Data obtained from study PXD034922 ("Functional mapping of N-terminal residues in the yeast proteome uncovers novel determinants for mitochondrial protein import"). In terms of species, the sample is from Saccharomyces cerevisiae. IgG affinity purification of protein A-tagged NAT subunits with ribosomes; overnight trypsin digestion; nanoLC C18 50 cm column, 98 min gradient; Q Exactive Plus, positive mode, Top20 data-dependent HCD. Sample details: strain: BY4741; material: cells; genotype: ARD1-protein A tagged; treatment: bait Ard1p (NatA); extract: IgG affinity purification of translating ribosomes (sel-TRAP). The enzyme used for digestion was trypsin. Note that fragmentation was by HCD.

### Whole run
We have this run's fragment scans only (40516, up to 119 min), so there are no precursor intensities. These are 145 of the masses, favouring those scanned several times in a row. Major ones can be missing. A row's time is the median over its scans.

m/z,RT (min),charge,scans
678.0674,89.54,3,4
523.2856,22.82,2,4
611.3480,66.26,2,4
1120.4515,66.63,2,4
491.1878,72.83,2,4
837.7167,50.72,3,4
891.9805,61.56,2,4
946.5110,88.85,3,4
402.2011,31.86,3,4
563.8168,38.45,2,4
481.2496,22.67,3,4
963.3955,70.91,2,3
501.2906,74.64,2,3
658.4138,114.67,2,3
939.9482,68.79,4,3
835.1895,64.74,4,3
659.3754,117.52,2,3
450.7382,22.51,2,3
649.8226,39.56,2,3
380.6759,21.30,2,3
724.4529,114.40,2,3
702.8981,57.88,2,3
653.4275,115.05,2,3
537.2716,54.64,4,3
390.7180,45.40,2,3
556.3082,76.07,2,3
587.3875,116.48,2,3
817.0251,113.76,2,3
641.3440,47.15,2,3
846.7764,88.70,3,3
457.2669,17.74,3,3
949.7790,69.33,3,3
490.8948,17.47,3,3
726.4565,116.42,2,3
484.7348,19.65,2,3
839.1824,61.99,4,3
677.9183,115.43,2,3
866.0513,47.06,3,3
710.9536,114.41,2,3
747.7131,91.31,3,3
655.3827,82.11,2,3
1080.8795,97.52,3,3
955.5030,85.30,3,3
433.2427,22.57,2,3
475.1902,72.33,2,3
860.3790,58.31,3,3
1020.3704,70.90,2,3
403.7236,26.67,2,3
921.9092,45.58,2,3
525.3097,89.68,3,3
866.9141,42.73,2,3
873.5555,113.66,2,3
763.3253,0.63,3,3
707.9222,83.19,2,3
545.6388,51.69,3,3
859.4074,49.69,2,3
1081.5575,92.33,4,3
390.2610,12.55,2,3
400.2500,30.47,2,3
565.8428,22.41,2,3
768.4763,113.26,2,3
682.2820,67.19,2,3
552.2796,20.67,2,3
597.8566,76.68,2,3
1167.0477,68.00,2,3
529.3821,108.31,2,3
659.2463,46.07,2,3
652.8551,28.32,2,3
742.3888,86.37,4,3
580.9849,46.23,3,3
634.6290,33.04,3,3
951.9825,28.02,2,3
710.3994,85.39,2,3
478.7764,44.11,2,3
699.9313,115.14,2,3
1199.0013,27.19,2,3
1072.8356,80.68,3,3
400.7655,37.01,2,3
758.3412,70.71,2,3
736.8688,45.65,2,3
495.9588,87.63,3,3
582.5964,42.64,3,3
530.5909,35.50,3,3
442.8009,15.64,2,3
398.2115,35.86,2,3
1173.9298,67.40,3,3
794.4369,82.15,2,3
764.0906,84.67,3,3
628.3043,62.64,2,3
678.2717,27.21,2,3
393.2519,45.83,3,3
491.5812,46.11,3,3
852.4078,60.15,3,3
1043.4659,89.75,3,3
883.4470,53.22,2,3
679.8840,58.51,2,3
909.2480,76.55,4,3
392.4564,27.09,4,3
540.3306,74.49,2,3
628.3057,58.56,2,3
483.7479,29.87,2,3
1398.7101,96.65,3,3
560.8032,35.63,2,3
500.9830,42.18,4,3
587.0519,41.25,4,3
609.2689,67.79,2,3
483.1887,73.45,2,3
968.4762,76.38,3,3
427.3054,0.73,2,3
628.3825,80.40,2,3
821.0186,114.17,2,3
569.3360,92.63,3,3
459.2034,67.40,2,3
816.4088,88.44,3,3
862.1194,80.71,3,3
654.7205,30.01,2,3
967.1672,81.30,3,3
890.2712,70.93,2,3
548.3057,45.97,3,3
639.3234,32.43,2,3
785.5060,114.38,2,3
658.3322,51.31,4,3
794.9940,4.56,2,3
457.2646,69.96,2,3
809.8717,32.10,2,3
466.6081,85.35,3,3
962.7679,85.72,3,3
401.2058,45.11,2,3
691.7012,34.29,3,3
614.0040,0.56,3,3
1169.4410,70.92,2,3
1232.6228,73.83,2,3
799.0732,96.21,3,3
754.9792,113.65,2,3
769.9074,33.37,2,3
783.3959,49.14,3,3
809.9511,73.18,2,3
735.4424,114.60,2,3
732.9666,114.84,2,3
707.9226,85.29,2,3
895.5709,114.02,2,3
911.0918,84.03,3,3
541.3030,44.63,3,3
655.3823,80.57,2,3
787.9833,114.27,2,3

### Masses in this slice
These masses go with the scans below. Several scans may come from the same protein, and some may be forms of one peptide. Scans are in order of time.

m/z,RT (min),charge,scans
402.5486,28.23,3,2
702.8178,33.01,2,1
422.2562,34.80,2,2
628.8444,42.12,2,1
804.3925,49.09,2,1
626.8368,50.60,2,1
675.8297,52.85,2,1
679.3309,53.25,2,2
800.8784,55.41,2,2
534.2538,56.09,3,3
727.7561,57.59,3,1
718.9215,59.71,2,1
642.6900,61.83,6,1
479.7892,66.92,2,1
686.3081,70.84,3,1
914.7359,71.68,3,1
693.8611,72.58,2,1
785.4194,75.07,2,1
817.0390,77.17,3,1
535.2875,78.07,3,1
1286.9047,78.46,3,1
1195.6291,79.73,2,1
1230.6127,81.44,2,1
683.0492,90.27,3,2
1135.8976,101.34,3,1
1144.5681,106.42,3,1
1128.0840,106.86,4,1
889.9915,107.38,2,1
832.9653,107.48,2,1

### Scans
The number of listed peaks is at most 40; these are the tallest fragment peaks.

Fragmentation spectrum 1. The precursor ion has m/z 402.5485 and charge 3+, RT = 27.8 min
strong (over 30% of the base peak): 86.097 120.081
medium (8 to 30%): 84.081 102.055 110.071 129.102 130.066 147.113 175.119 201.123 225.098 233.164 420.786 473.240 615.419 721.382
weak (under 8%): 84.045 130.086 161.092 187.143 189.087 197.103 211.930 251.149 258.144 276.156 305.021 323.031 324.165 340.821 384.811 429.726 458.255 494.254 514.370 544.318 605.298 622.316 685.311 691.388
Proposed sequence: FISHVQAFEK
Conf.: confident, 99%
Identified fragments:
m/z 84.045: immonium E-H2O
m/z 84.081: immonium K-NH3
m/z 86.097: immonium L/I
m/z 102.055: immonium E
m/z 110.071: immonium H
m/z 120.081: immonium F
m/z 129.102: y1-H2O
m/z 130.066: y2-NH3^2
m/z 130.086: y1-NH3
m/z 147.113: y1
m/z 197.103: SH-CO internal
m/z 201.123: IS internal
m/z 225.098: SH internal
m/z 233.164: a2
m/z 258.144: y2-H2O
m/z 276.156: y2
m/z 324.165: SHV internal
m/z 429.726: y7^2
m/z 473.240: y8^2
m/z 494.254: y4
m/z 605.298: y5-NH3
m/z 622.316: y5
m/z 721.382: y6

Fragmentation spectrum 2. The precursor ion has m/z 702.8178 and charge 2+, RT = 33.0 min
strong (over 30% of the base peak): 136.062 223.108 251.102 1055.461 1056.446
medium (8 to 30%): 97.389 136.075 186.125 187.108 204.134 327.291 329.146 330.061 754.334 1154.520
Proposed sequence: SYVSDVSGNYEGK
Conf.: probable, 90%
Identified fragments:
m/z 136.075: immonium Y
m/z 186.125: y2-H2O
m/z 187.108: y2-NH3
m/z 204.134: y2
m/z 223.108: a2
m/z 251.102: b2
m/z 754.334: y7
m/z 1055.461: y10
m/z 1154.520: y11

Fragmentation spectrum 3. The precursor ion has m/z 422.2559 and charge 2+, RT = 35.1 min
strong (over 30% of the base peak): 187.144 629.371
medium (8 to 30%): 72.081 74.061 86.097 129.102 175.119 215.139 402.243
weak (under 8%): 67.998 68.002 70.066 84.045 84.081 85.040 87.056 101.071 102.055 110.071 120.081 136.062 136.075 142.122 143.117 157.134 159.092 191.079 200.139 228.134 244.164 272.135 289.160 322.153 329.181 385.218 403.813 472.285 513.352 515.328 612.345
Proposed sequence: TINILNR
Conf.: confident, 99%
Identified fragments:
m/z 74.061: a1
m/z 86.097: immonium L/I
m/z 87.056: immonium N
m/z 175.119: y1
m/z 187.144: a2
m/z 200.139: IN-CO internal
m/z 215.139: b2
m/z 228.134: IN internal
m/z 272.135: y2-NH3
m/z 289.160: y2
m/z 329.181: b3
m/z 385.218: y3-NH3
m/z 402.243: y3
m/z 515.328: y4
m/z 612.345: y5-NH3
m/z 629.371: y5

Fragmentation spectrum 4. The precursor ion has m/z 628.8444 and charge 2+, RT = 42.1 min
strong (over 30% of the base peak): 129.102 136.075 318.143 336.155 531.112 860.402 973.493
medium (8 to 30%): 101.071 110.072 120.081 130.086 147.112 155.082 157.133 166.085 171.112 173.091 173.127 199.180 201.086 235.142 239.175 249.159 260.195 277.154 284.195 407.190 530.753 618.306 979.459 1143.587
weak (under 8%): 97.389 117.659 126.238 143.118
Proposed sequence: IGILNQDQDLK
Conf.: confident, 99%
Identified fragments:
m/z 101.071: immonium Q
m/z 129.102: y1-H2O
m/z 130.086: y1-NH3
m/z 143.118: a2
m/z 147.112: y1
m/z 171.112: b2
m/z 260.195: y2
m/z 284.195: b3
m/z 618.306: y5
m/z 860.402: y7
m/z 973.493: y8
m/z 1143.587: y10

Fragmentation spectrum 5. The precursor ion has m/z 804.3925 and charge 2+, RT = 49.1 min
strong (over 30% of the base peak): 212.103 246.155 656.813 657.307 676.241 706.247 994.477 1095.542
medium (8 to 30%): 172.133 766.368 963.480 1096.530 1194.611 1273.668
Proposed sequence: NSPNVTDIEYIDAR as its M+1 isotope
Conf.: probable, 90%
Identified fragments:
m/z 246.155: y2
m/z 766.368: y6
m/z 994.477: y8
m/z 1095.542: y9
m/z 1194.611: y10

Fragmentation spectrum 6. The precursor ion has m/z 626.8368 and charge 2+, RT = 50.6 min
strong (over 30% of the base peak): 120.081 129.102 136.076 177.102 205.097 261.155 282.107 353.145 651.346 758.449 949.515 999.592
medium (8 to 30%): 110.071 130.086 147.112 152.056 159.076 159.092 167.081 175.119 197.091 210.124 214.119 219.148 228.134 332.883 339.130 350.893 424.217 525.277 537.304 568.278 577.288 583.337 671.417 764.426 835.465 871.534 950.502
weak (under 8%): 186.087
Proposed sequence: GFVNAINLYNK
Conf.: confident, 99%
Identified fragments:
m/z 120.081: immonium F
m/z 129.102: y1-H2O
m/z 130.086: y1-NH3
m/z 136.076: immonium Y
m/z 147.112: y1
m/z 177.102: a2
m/z 186.087: NA internal
m/z 205.097: b2
m/z 214.119: VN internal
m/z 228.134: IN internal
m/z 261.155: y2
m/z 424.217: y3
m/z 537.304: y4
m/z 651.346: y5
m/z 764.426: y6
m/z 835.465: y7
m/z 949.515: y8

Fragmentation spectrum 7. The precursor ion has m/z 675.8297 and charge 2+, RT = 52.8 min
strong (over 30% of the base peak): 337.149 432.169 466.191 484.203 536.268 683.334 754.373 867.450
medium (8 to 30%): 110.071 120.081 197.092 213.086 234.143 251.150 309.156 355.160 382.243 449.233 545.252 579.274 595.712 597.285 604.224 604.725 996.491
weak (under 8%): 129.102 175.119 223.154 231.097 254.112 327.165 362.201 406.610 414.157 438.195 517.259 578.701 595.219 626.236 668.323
Proposed sequence: VN[-17.0265]GTELAFSSQSK
Conf.: likely, 70%
Identified fragments:
m/z 120.081: immonium F
m/z 129.102: y1-H2O
m/z 197.092: b2
m/z 213.086: TE-H2O internal
m/z 231.097: TE internal
m/z 234.143: y2
m/z 254.112: b3
m/z 327.165: a4
m/z 337.149: b4-H2O
m/z 355.160: b4
m/z 362.201: y3
m/z 449.233: y4
m/z 466.191: b5-H2O
m/z 484.203: b5
m/z 536.268: y5
m/z 579.274: b6-H2O
m/z 597.285: b6
m/z 668.323: b7
m/z 683.334: y6
m/z 754.373: y7
m/z 867.450: y8
m/z 996.491: y9

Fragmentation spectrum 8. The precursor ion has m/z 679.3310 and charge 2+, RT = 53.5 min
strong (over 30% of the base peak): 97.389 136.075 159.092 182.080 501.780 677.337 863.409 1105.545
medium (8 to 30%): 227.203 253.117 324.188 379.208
Proposed sequence: HQLPSNWIEAY
Conf.: confident, 99%
Identified fragments:
m/z 136.075: immonium Y
m/z 159.092: immonium W
m/z 182.080: y1
m/z 253.117: y2
m/z 379.208: b3
m/z 677.337: b6
m/z 863.409: b7
m/z 1105.545: b9

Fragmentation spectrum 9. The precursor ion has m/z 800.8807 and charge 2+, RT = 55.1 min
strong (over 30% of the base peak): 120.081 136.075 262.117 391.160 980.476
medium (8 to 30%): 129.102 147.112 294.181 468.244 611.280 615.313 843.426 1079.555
Proposed sequence: FNEMVHEVFSSFK
Conf.: confident, 99%
Identified fragments:
m/z 120.081: immonium F
m/z 129.102: y1-H2O
m/z 147.112: y1
m/z 262.117: b2
m/z 294.181: y2
m/z 391.160: b3
m/z 468.244: y4
m/z 615.313: y5
m/z 843.426: y7
m/z 980.476: y8
m/z 1079.555: y9

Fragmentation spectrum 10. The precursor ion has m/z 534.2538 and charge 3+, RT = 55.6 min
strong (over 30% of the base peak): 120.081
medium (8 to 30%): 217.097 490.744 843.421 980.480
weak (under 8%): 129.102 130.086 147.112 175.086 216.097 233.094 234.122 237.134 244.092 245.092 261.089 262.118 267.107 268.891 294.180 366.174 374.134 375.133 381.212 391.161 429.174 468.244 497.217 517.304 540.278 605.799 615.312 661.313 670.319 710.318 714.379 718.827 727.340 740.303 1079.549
The same neutral mass as scan 9, in a different charge state and at about the same time. The peaks in common include that scan's b3, y1, y2, y4, y5, y7, y8 and y9.
Proposed sequence: FNEMVHEVFSSFK
Conf.: confident, 99%
Identified fragments:
m/z 120.081: immonium F
m/z 129.102: y1-H2O
m/z 130.086: y1-NH3
m/z 147.112: y1
m/z 216.097: NE-CO internal
m/z 233.094: EM-CO internal
m/z 234.122: a2
m/z 237.134: VH internal
m/z 244.092: NE internal
m/z 245.092: b2-NH3
m/z 261.089: EM internal
m/z 262.118: b2
m/z 267.107: HE internal
m/z 294.180: y2
m/z 366.174: VHE internal
m/z 374.134: b3-NH3
m/z 375.133: NEM internal
m/z 381.212: y3
m/z 391.161: b3
m/z 468.244: y4
m/z 490.744: y8^2
m/z 497.217: EMVH internal
m/z 540.278: y9^2
m/z 605.799: y10^2
m/z 615.312: y5
m/z 661.313: y11-H2O^2
m/z 670.319: y11^2
m/z 714.379: y6
m/z 727.340: y12^2
m/z 843.421: y7
m/z 980.480: y8
m/z 1079.549: y9

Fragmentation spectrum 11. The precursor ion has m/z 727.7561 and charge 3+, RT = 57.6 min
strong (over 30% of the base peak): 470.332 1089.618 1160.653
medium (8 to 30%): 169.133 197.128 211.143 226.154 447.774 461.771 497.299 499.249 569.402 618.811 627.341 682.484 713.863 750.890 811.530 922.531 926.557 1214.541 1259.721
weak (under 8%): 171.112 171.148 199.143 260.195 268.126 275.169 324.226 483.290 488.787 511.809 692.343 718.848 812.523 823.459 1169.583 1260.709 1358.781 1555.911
Proposed sequence: KPTDGKPVVVAYDELVPLIK
Conf.: confident, 99%
Identified fragments:
m/z 169.133: PV-CO internal
m/z 171.112: VA internal
m/z 171.148: VV-CO internal
m/z 197.128: PV internal
m/z 199.143: VV internal
m/z 211.143: PL internal
m/z 226.154: b2
m/z 260.195: y2
m/z 324.226: PLI internal
m/z 461.771: b9^2
m/z 470.332: y4
m/z 499.249: b5
m/z 569.402: y5
m/z 627.341: b6
m/z 682.484: y6
m/z 811.530: y7
m/z 823.459: b8
m/z 922.531: b9
m/z 926.557: y8
m/z 1089.618: y9
m/z 1160.653: y10
m/z 1259.721: y11
m/z 1358.781: y12

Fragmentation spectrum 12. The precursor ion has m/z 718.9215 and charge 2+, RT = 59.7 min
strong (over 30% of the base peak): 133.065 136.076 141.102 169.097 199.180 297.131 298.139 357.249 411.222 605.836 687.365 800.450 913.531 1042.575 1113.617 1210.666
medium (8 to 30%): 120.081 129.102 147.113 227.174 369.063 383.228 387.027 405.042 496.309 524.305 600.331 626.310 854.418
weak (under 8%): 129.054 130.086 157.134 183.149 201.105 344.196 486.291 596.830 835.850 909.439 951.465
Proposed sequence: ILPAEILSNEPLK
Conf.: confident, 99%
Identified fragments:
m/z 129.102: y1-H2O
m/z 130.086: y1-NH3
m/z 141.102: PA-CO internal
m/z 147.113: y1
m/z 169.097: PA internal
m/z 199.180: a2
m/z 227.174: b2
m/z 298.139: PAE internal
m/z 357.249: y3
m/z 411.222: LPAE internal
m/z 486.291: y4
m/z 496.309: a5
m/z 524.305: b5
m/z 596.830: y11-H2O^2
m/z 600.331: y5
m/z 605.836: y11^2
m/z 687.365: y6
m/z 800.450: y7
m/z 913.531: y8
m/z 1042.575: y9
m/z 1113.617: y10
m/z 1210.666: y11

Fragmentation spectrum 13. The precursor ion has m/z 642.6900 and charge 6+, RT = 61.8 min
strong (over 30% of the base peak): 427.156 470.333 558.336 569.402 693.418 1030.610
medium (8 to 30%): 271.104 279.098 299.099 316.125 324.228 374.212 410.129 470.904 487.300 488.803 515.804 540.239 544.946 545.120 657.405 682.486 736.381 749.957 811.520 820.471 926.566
Against scan 11, the neutral mass is about 1669.85 Da heavier. Shared peaks include scan 11's y4, y5 and y6.
Proposed sequence: ELTEDLKLNDEEIKKPTDGKPVVVAYDELVPLIK
Conf.: possible, 60%
Identified fragments:
m/z 324.228: PLI internal
m/z 470.333: y4
m/z 569.402: y5
m/z 682.486: y6

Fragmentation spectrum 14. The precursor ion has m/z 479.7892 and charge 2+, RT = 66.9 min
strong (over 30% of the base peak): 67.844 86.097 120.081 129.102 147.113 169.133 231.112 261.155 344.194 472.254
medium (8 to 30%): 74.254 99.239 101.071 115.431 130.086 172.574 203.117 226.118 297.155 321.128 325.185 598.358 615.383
Proposed sequence: [+26.0157]-FGIQLLNK
Conf.: probable, 90%
Identified fragments:
m/z 86.097: immonium L/I
m/z 101.071: immonium Q
m/z 120.081: immonium F
m/z 129.102: y1-H2O
m/z 130.086: y1-NH3
m/z 147.113: y1
m/z 203.117: a2
m/z 231.112: b2
m/z 261.155: y2
m/z 344.194: b3
m/z 472.254: b4
m/z 598.358: y5-NH3
m/z 615.383: y5

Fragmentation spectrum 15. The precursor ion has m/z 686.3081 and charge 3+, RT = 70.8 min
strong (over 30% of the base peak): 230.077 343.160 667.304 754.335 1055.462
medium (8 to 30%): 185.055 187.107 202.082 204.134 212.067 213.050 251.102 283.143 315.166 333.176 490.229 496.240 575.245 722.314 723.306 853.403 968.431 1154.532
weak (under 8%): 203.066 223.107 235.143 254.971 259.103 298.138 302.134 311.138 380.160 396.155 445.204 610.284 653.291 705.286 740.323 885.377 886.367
Compared with scan 2, this peptide measures about 652.28 Da heavier. Recurring here: that scan's y2, y7, y10 and y11.
Proposed sequence: DNIFYSYVSDVSGNYEGK
Conf.: confident, 99%
Identified fragments:
m/z 185.055: SD-H2O internal
m/z 187.107: y2-NH3
m/z 202.082: a2
m/z 203.066: SD internal
m/z 204.134: y2
m/z 212.067: b2-H2O
m/z 213.050: b2-NH3
m/z 223.107: YS-CO internal
m/z 230.077: b2
m/z 251.102: YS internal
m/z 259.103: SGN internal
m/z 283.143: FY-CO internal
m/z 302.134: VSD internal
m/z 311.138: FY internal
m/z 315.166: a3
m/z 333.176: y3
m/z 343.160: b3
m/z 490.229: b4
m/z 496.240: y4
m/z 610.284: y5
m/z 653.291: b5
m/z 667.304: y6
m/z 722.314: b6-H2O
m/z 740.323: b6
m/z 754.335: y7
m/z 853.403: y8
m/z 885.377: b7-H2O
m/z 886.367: b7-NH3
m/z 968.431: y9
m/z 1055.462: y10
m/z 1154.532: y11

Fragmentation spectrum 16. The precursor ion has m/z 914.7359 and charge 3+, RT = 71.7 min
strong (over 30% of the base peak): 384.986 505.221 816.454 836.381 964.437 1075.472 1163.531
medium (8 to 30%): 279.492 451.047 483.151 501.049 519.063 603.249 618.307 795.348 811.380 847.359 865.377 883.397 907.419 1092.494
Proposed sequence: FSEYTSSVSEEFWAQGASMINEDK
Conf.: probable, 90%
Identified fragments:
m/z 505.221: y4
m/z 618.307: y5
m/z 836.381: y7
m/z 907.419: y8
m/z 964.437: y9
m/z 1075.472: y10-NH3
m/z 1092.494: y10
m/z 1163.531: y11

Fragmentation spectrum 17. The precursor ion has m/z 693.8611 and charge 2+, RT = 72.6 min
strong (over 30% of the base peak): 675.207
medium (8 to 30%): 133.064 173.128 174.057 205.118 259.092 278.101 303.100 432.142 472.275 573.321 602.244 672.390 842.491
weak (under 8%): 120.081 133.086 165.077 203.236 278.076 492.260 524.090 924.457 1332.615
Proposed sequence: [+42.0106]-MEELGIVTPVEK
Conf.: confident, 99%
Identified fragments:
m/z 174.057: b1
m/z 303.100: b2
m/z 432.142: b3
m/z 472.275: y4
m/z 573.321: y5
m/z 602.244: b5
m/z 672.390: y6
m/z 842.491: y8

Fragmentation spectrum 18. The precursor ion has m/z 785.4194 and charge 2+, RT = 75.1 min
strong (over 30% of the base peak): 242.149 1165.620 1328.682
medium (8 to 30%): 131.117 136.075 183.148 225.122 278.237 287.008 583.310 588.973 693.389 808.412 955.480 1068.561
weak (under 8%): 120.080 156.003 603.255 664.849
Proposed sequence: LQYPLFDIEYLR
Conf.: confident, 99%
Identified fragments:
m/z 120.080: immonium F
m/z 136.075: immonium Y
m/z 225.122: b2-NH3
m/z 242.149: b2
m/z 583.310: y9^2
m/z 664.849: y10^2
m/z 693.389: y5
m/z 808.412: y6
m/z 955.480: y7
m/z 1068.561: y8
m/z 1165.620: y9
m/z 1328.682: y10

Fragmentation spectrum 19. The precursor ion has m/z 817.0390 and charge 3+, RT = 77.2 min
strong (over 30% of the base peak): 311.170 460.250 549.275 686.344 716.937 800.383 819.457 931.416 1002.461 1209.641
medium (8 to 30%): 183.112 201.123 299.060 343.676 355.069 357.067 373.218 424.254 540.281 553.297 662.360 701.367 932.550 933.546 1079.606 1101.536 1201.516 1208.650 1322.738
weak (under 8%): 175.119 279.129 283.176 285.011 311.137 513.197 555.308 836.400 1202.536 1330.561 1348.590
Proposed sequence: AASGAMSIFYSDFVAMNPESPTR
Conf.: probable, 90%
Identified fragments:
m/z 175.119: y1
m/z 183.112: SI-H2O internal
m/z 201.123: SI internal
m/z 311.137: FY internal
m/z 343.676: y6^2
m/z 373.218: y3
m/z 460.250: y4
m/z 513.197: FYSD internal
m/z 686.344: y6
m/z 800.383: y7
m/z 836.400: b9
m/z 931.416: y8
m/z 1002.461: y9
m/z 1101.536: y10
m/z 1201.516: b12
m/z 1330.561: b13-H2O
m/z 1348.590: b13

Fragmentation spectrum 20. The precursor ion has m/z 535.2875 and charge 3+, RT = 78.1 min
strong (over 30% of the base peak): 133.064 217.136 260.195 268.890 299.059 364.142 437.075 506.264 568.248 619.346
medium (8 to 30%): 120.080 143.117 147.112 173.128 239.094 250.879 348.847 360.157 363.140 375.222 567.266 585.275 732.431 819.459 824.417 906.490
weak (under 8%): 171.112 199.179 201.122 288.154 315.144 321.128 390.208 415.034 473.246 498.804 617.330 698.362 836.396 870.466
Proposed sequence: QWVNGLSSLIMDLK
Conf.: confident, 99%
Identified fragments:
m/z 143.117: GL-CO internal
m/z 147.112: y1
m/z 171.112: GL internal
m/z 173.128: LS-CO internal
m/z 201.122: LS internal
m/z 260.195: y2
m/z 288.154: LSS internal
m/z 315.144: b2
m/z 360.157: IMD internal
m/z 375.222: y3
m/z 506.264: y4
m/z 567.266: b5-H2O
m/z 568.248: b5-NH3
m/z 585.275: b5
m/z 619.346: y5
m/z 698.362: b6
m/z 732.431: y6
m/z 819.459: y7
m/z 906.490: y8

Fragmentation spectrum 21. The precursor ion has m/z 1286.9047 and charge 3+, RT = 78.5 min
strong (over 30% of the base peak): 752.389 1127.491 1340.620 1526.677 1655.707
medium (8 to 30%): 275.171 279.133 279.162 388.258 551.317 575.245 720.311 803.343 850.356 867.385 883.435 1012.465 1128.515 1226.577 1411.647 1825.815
Proposed sequence: AYEENLFSYNPDAYQVEGIEDANVDEMSNYLQK
Conf.: probable, 90%
Identified fragments:
m/z 275.171: y2
m/z 388.258: y3
m/z 551.317: y4
m/z 575.245: PDAYQ internal
m/z 720.311: b6
m/z 752.389: y6
m/z 850.356: b7-NH3
m/z 867.385: b7
m/z 883.435: y7
m/z 1012.465: y8
m/z 1127.491: y9
m/z 1226.577: y10
m/z 1340.620: y11
m/z 1411.647: y12
m/z 1526.677: y13
m/z 1655.707: y14
m/z 1825.815: y16

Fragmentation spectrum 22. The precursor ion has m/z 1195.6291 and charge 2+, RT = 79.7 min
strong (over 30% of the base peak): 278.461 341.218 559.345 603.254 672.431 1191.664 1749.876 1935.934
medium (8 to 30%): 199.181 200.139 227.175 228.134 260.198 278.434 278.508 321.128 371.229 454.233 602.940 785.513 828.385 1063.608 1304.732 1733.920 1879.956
Proposed sequence: IINLGESDNEIQYDILGLEIK as its M+1 isotope
Conf.: probable, 90%
Identified fragments:
m/z 199.181: a2
m/z 200.139: IN-CO internal
m/z 227.175: b2
m/z 228.134: IN internal
m/z 260.198: y2
m/z 341.218: b3
m/z 371.229: y3-H2O
m/z 559.345: y5
m/z 672.431: y6
m/z 785.513: y7
m/z 1063.608: y9
m/z 1191.664: y10
m/z 1304.732: y11
m/z 1749.876: y15
m/z 1935.934: y17

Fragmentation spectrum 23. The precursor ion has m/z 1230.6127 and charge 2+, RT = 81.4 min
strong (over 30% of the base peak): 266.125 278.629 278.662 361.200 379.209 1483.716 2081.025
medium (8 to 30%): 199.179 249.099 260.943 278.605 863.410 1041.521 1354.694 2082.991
Proposed sequence: HQLPSNWIEAYMENPFTLIR as its M+1 isotope
Conf.: probable, 90%
Identified fragments:
m/z 249.099: b2-NH3
m/z 266.125: b2
m/z 361.200: b3-H2O
m/z 379.209: b3
m/z 863.410: b7
m/z 1354.694: y11
m/z 1483.716: y12
m/z 2081.025: y17

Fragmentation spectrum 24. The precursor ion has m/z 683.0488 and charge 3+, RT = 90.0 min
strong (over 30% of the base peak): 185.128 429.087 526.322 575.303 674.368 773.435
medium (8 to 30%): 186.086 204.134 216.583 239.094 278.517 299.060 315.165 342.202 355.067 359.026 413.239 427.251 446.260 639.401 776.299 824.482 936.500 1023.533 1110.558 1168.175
Proposed sequence: LAIEVLGQLSSYVVELEGK
Conf.: confident, 99%
Identified fragments:
m/z 185.128: b2
m/z 186.086: GQ internal
m/z 204.134: y2
m/z 315.165: y3-H2O
m/z 342.202: IEV internal
m/z 413.239: AIEV internal
m/z 427.251: b4
m/z 446.260: y4
m/z 526.322: b5
m/z 575.303: y5
m/z 639.401: b6
m/z 674.368: y6
m/z 773.435: y7
m/z 824.482: b8
m/z 936.500: y8
m/z 1023.533: y9
m/z 1110.558: y10

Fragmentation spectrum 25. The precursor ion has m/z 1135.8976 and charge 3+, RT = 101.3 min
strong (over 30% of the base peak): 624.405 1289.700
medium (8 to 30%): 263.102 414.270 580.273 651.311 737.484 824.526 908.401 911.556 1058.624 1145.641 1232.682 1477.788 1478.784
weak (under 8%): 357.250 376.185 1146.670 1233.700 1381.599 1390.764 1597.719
Proposed sequence: DFIGFAQETSDGLSEFAISTGSSFSSLPLGPIK
Conf.: confident, 99%
Identified fragments:
m/z 263.102: b2
m/z 357.250: y3
m/z 376.185: b3
m/z 414.270: y4
m/z 580.273: b5
m/z 624.405: y6
m/z 651.311: b6
m/z 737.484: y7
m/z 824.526: y8
m/z 908.401: b8
m/z 911.556: y9
m/z 1058.624: y10
m/z 1145.641: y11
m/z 1232.682: y12
m/z 1289.700: y13
m/z 1390.764: y14
m/z 1477.788: y15
m/z 1478.784: y15 isotope
m/z 1597.719: b15

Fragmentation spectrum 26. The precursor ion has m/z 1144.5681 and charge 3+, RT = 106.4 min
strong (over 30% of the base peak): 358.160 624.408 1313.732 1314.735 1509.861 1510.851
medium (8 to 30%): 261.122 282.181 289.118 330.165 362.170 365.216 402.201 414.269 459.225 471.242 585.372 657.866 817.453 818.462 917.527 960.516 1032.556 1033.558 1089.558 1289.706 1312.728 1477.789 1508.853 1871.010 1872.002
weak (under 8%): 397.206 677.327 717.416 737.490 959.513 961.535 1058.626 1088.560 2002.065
Proposed sequence: [+26.0157]-DFIGFAQETSDGLSEFAISTGSSFSSLPLGPIK
Conf.: unlikely, 35%
Identified fragments:
m/z 261.122: a2
m/z 289.118: b2
m/z 330.165: LSE internal
m/z 365.216: PLGP internal
m/z 402.201: b3
m/z 414.269: y4
m/z 459.225: b4
m/z 624.408: y6
m/z 677.327: b6
m/z 737.490: y7
m/z 960.516: y19-H2O^2
m/z 1058.626: y10
m/z 1089.558: y22-NH3^2
m/z 1289.706: y13
m/z 1477.789: y15

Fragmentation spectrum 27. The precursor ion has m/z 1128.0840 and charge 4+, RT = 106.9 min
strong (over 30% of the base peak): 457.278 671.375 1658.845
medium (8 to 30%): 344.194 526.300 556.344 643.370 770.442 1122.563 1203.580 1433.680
Proposed sequence: DVPVFLVPSLVAYVFNMLVGINYNADPKPEPVDEFYPVNK
Conf.: possible, 60%
Identified fragments:
m/z 344.194: PVF internal
m/z 457.278: y4
m/z 556.344: PVFLV internal
m/z 671.375: b6
m/z 770.442: b7
m/z 1203.580: y21^2
m/z 1433.680: y12
m/z 1658.845: y14

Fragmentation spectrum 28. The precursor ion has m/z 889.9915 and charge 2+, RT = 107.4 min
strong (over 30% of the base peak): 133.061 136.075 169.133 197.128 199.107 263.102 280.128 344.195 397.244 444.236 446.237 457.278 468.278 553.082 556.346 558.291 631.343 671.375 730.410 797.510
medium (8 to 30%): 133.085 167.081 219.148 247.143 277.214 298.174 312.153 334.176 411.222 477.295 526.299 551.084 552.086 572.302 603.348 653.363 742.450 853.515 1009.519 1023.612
Proposed sequence: DVPVFLVPSLVAYVFN
Conf.: probable, 90%
Identified fragments:
m/z 133.061: y1
m/z 136.075: immonium Y
m/z 263.102: y2-NH3
m/z 280.128: y2
m/z 298.174: PSL internal
m/z 312.153: b3
m/z 334.176: VAY internal
m/z 344.195: PVF internal
m/z 397.244: LVPS internal
m/z 411.222: b4
m/z 457.278: PVFL internal
m/z 468.278: PSLVA internal
m/z 556.346: PVFLV internal
m/z 558.291: b5
m/z 631.343: PSLVAY internal
m/z 653.363: b6-H2O
m/z 671.375: b6

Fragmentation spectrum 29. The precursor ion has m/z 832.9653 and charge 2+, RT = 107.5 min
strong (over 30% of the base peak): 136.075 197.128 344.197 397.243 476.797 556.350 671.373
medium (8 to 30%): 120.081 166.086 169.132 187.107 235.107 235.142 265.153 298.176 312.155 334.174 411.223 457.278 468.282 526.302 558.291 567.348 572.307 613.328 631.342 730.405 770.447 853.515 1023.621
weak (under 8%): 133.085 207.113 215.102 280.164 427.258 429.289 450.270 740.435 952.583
Against scan 28, the neutral mass is about 114.05 Da lighter. Shared peaks include scan 28's b3, b4, b5 and b6.
Proposed sequence: DVPVFLVPSLVAYVF
Conf.: confident, 99%
Identified fragments:
m/z 120.081: immonium F
m/z 136.075: immonium Y
m/z 166.086: y1
m/z 187.107: a2
m/z 215.102: b2
m/z 265.153: y2
m/z 280.164: PSL-H2O internal
m/z 298.176: PSL internal
m/z 312.155: b3
m/z 334.174: VAY internal
m/z 344.197: PVF internal
m/z 397.243: LVPS internal
m/z 411.223: b4
m/z 457.278: PVFL internal
m/z 468.282: PSLVA internal
m/z 556.350: PVFLV internal
m/z 558.291: b5
m/z 631.342: PSLVAY internal
m/z 671.373: b6
m/z 770.447: b7

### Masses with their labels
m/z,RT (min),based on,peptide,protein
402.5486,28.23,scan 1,FISHVQAFEK,CLU1
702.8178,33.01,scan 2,SYVSDVSGNYEGK,CLU1
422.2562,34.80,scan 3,TINILNR,CLU1
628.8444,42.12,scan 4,IGILNQDQDLK,SMC5
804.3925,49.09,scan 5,NSPNVTDIEYIDAR as its M+1 isotope,SMC5
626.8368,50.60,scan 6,GFVNAINLYNK,DOT1
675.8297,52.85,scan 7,VN[-17.0265]GTELAFSSQSK (uncertain),"CLU1, if the peptide is right"
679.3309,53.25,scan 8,HQLPSNWIEAY,CLU1
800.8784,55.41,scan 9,FNEMVHEVFSSFK,CLU1
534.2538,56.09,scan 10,FNEMVHEVFSSFK,CLU1
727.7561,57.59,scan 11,KPTDGKPVVVAYDELVPLIK,CLU1
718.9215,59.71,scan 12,ILPAEILSNEPLK,YML119W
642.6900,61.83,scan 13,ELTEDLKLNDEEIKKPTDGKPVVVAYDELVPLIK (uncertain),"CLU1, if the peptide is right"
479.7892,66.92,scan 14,[+26.0157]-FGIQLLNK,CLU1
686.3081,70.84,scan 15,DNIFYSYVSDVSGNYEGK,CLU1
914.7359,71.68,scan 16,FSEYTSSVSEEFWAQGASMINEDK,CLU1
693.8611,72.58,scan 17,[+42.0106]-MEELGIVTPVEK,RPT3
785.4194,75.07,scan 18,LQYPLFDIEYLR,DOT1
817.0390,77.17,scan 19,AASGAMSIFYSDFVAMNPESPTR,CLU1
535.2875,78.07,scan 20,QWVNGLSSLIMDLK,CLU1
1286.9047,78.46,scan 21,AYEENLFSYNPDAYQVEGIEDANVDEMSNYLQK,CLU1
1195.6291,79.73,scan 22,IINLGESDNEIQYDILGLEIK as its M+1 isotope,TY1B-ER1 (or a close relative)
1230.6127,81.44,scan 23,HQLPSNWIEAYMENPFTLIR as its M+1 isotope,CLU1
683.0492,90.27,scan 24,LAIEVLGQLSSYVVELEGK,CLU1
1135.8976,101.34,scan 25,DFIGFAQETSDGLSEFAISTGSSFSSLPLGPIK,CLU1
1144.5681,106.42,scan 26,[+26.0157]-DFIGFAQETSDGLSEFAISTGSSFSSLPLGPIK (only a guess),"CLU1, if the peptide is right"
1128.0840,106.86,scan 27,DVPVFLVPSLVAYVFNMLVGINYNADPKPEPVDEFYPVNK (uncertain),"CLU1, if the peptide is right"
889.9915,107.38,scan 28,DVPVFLVPSLVAYVFN,CLU1
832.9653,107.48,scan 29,DVPVFLVPSLVAYVF,CLU1

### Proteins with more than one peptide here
- Scans 1, 2, 3, 8, 9, 10, 11, 14, 15, 16, 19, 20, 21, 23, 24, 25, 28 and 29: 17 peptides of Clustered mitochondria protein 1 (CLU1, Q03690). These scans cover residues 122-154, 186-198, 302-311, 397-419, 426-443, 459-465, 640-672, 791-810, 831-846, 895-914, 920-927, 971-994, 1124-1142 and 1194-1207 of its 1277 residues. Scans 7, 13, 26 and 27 may belong here too.
- Scans 4 and 5: 2 peptides of Structural maintenance of chromosomes protein 5 (SMC5, Q08204). These scans cover residues 118-131 and 453-463 of its 1093 residues.
- Scans 6 and 18: 2 peptides of Histone-lysine N-methyltransferase, H3 lysine-79 specific (DOT1, Q04089). These scans cover residues 189-200 and 307-317 of its 582 residues.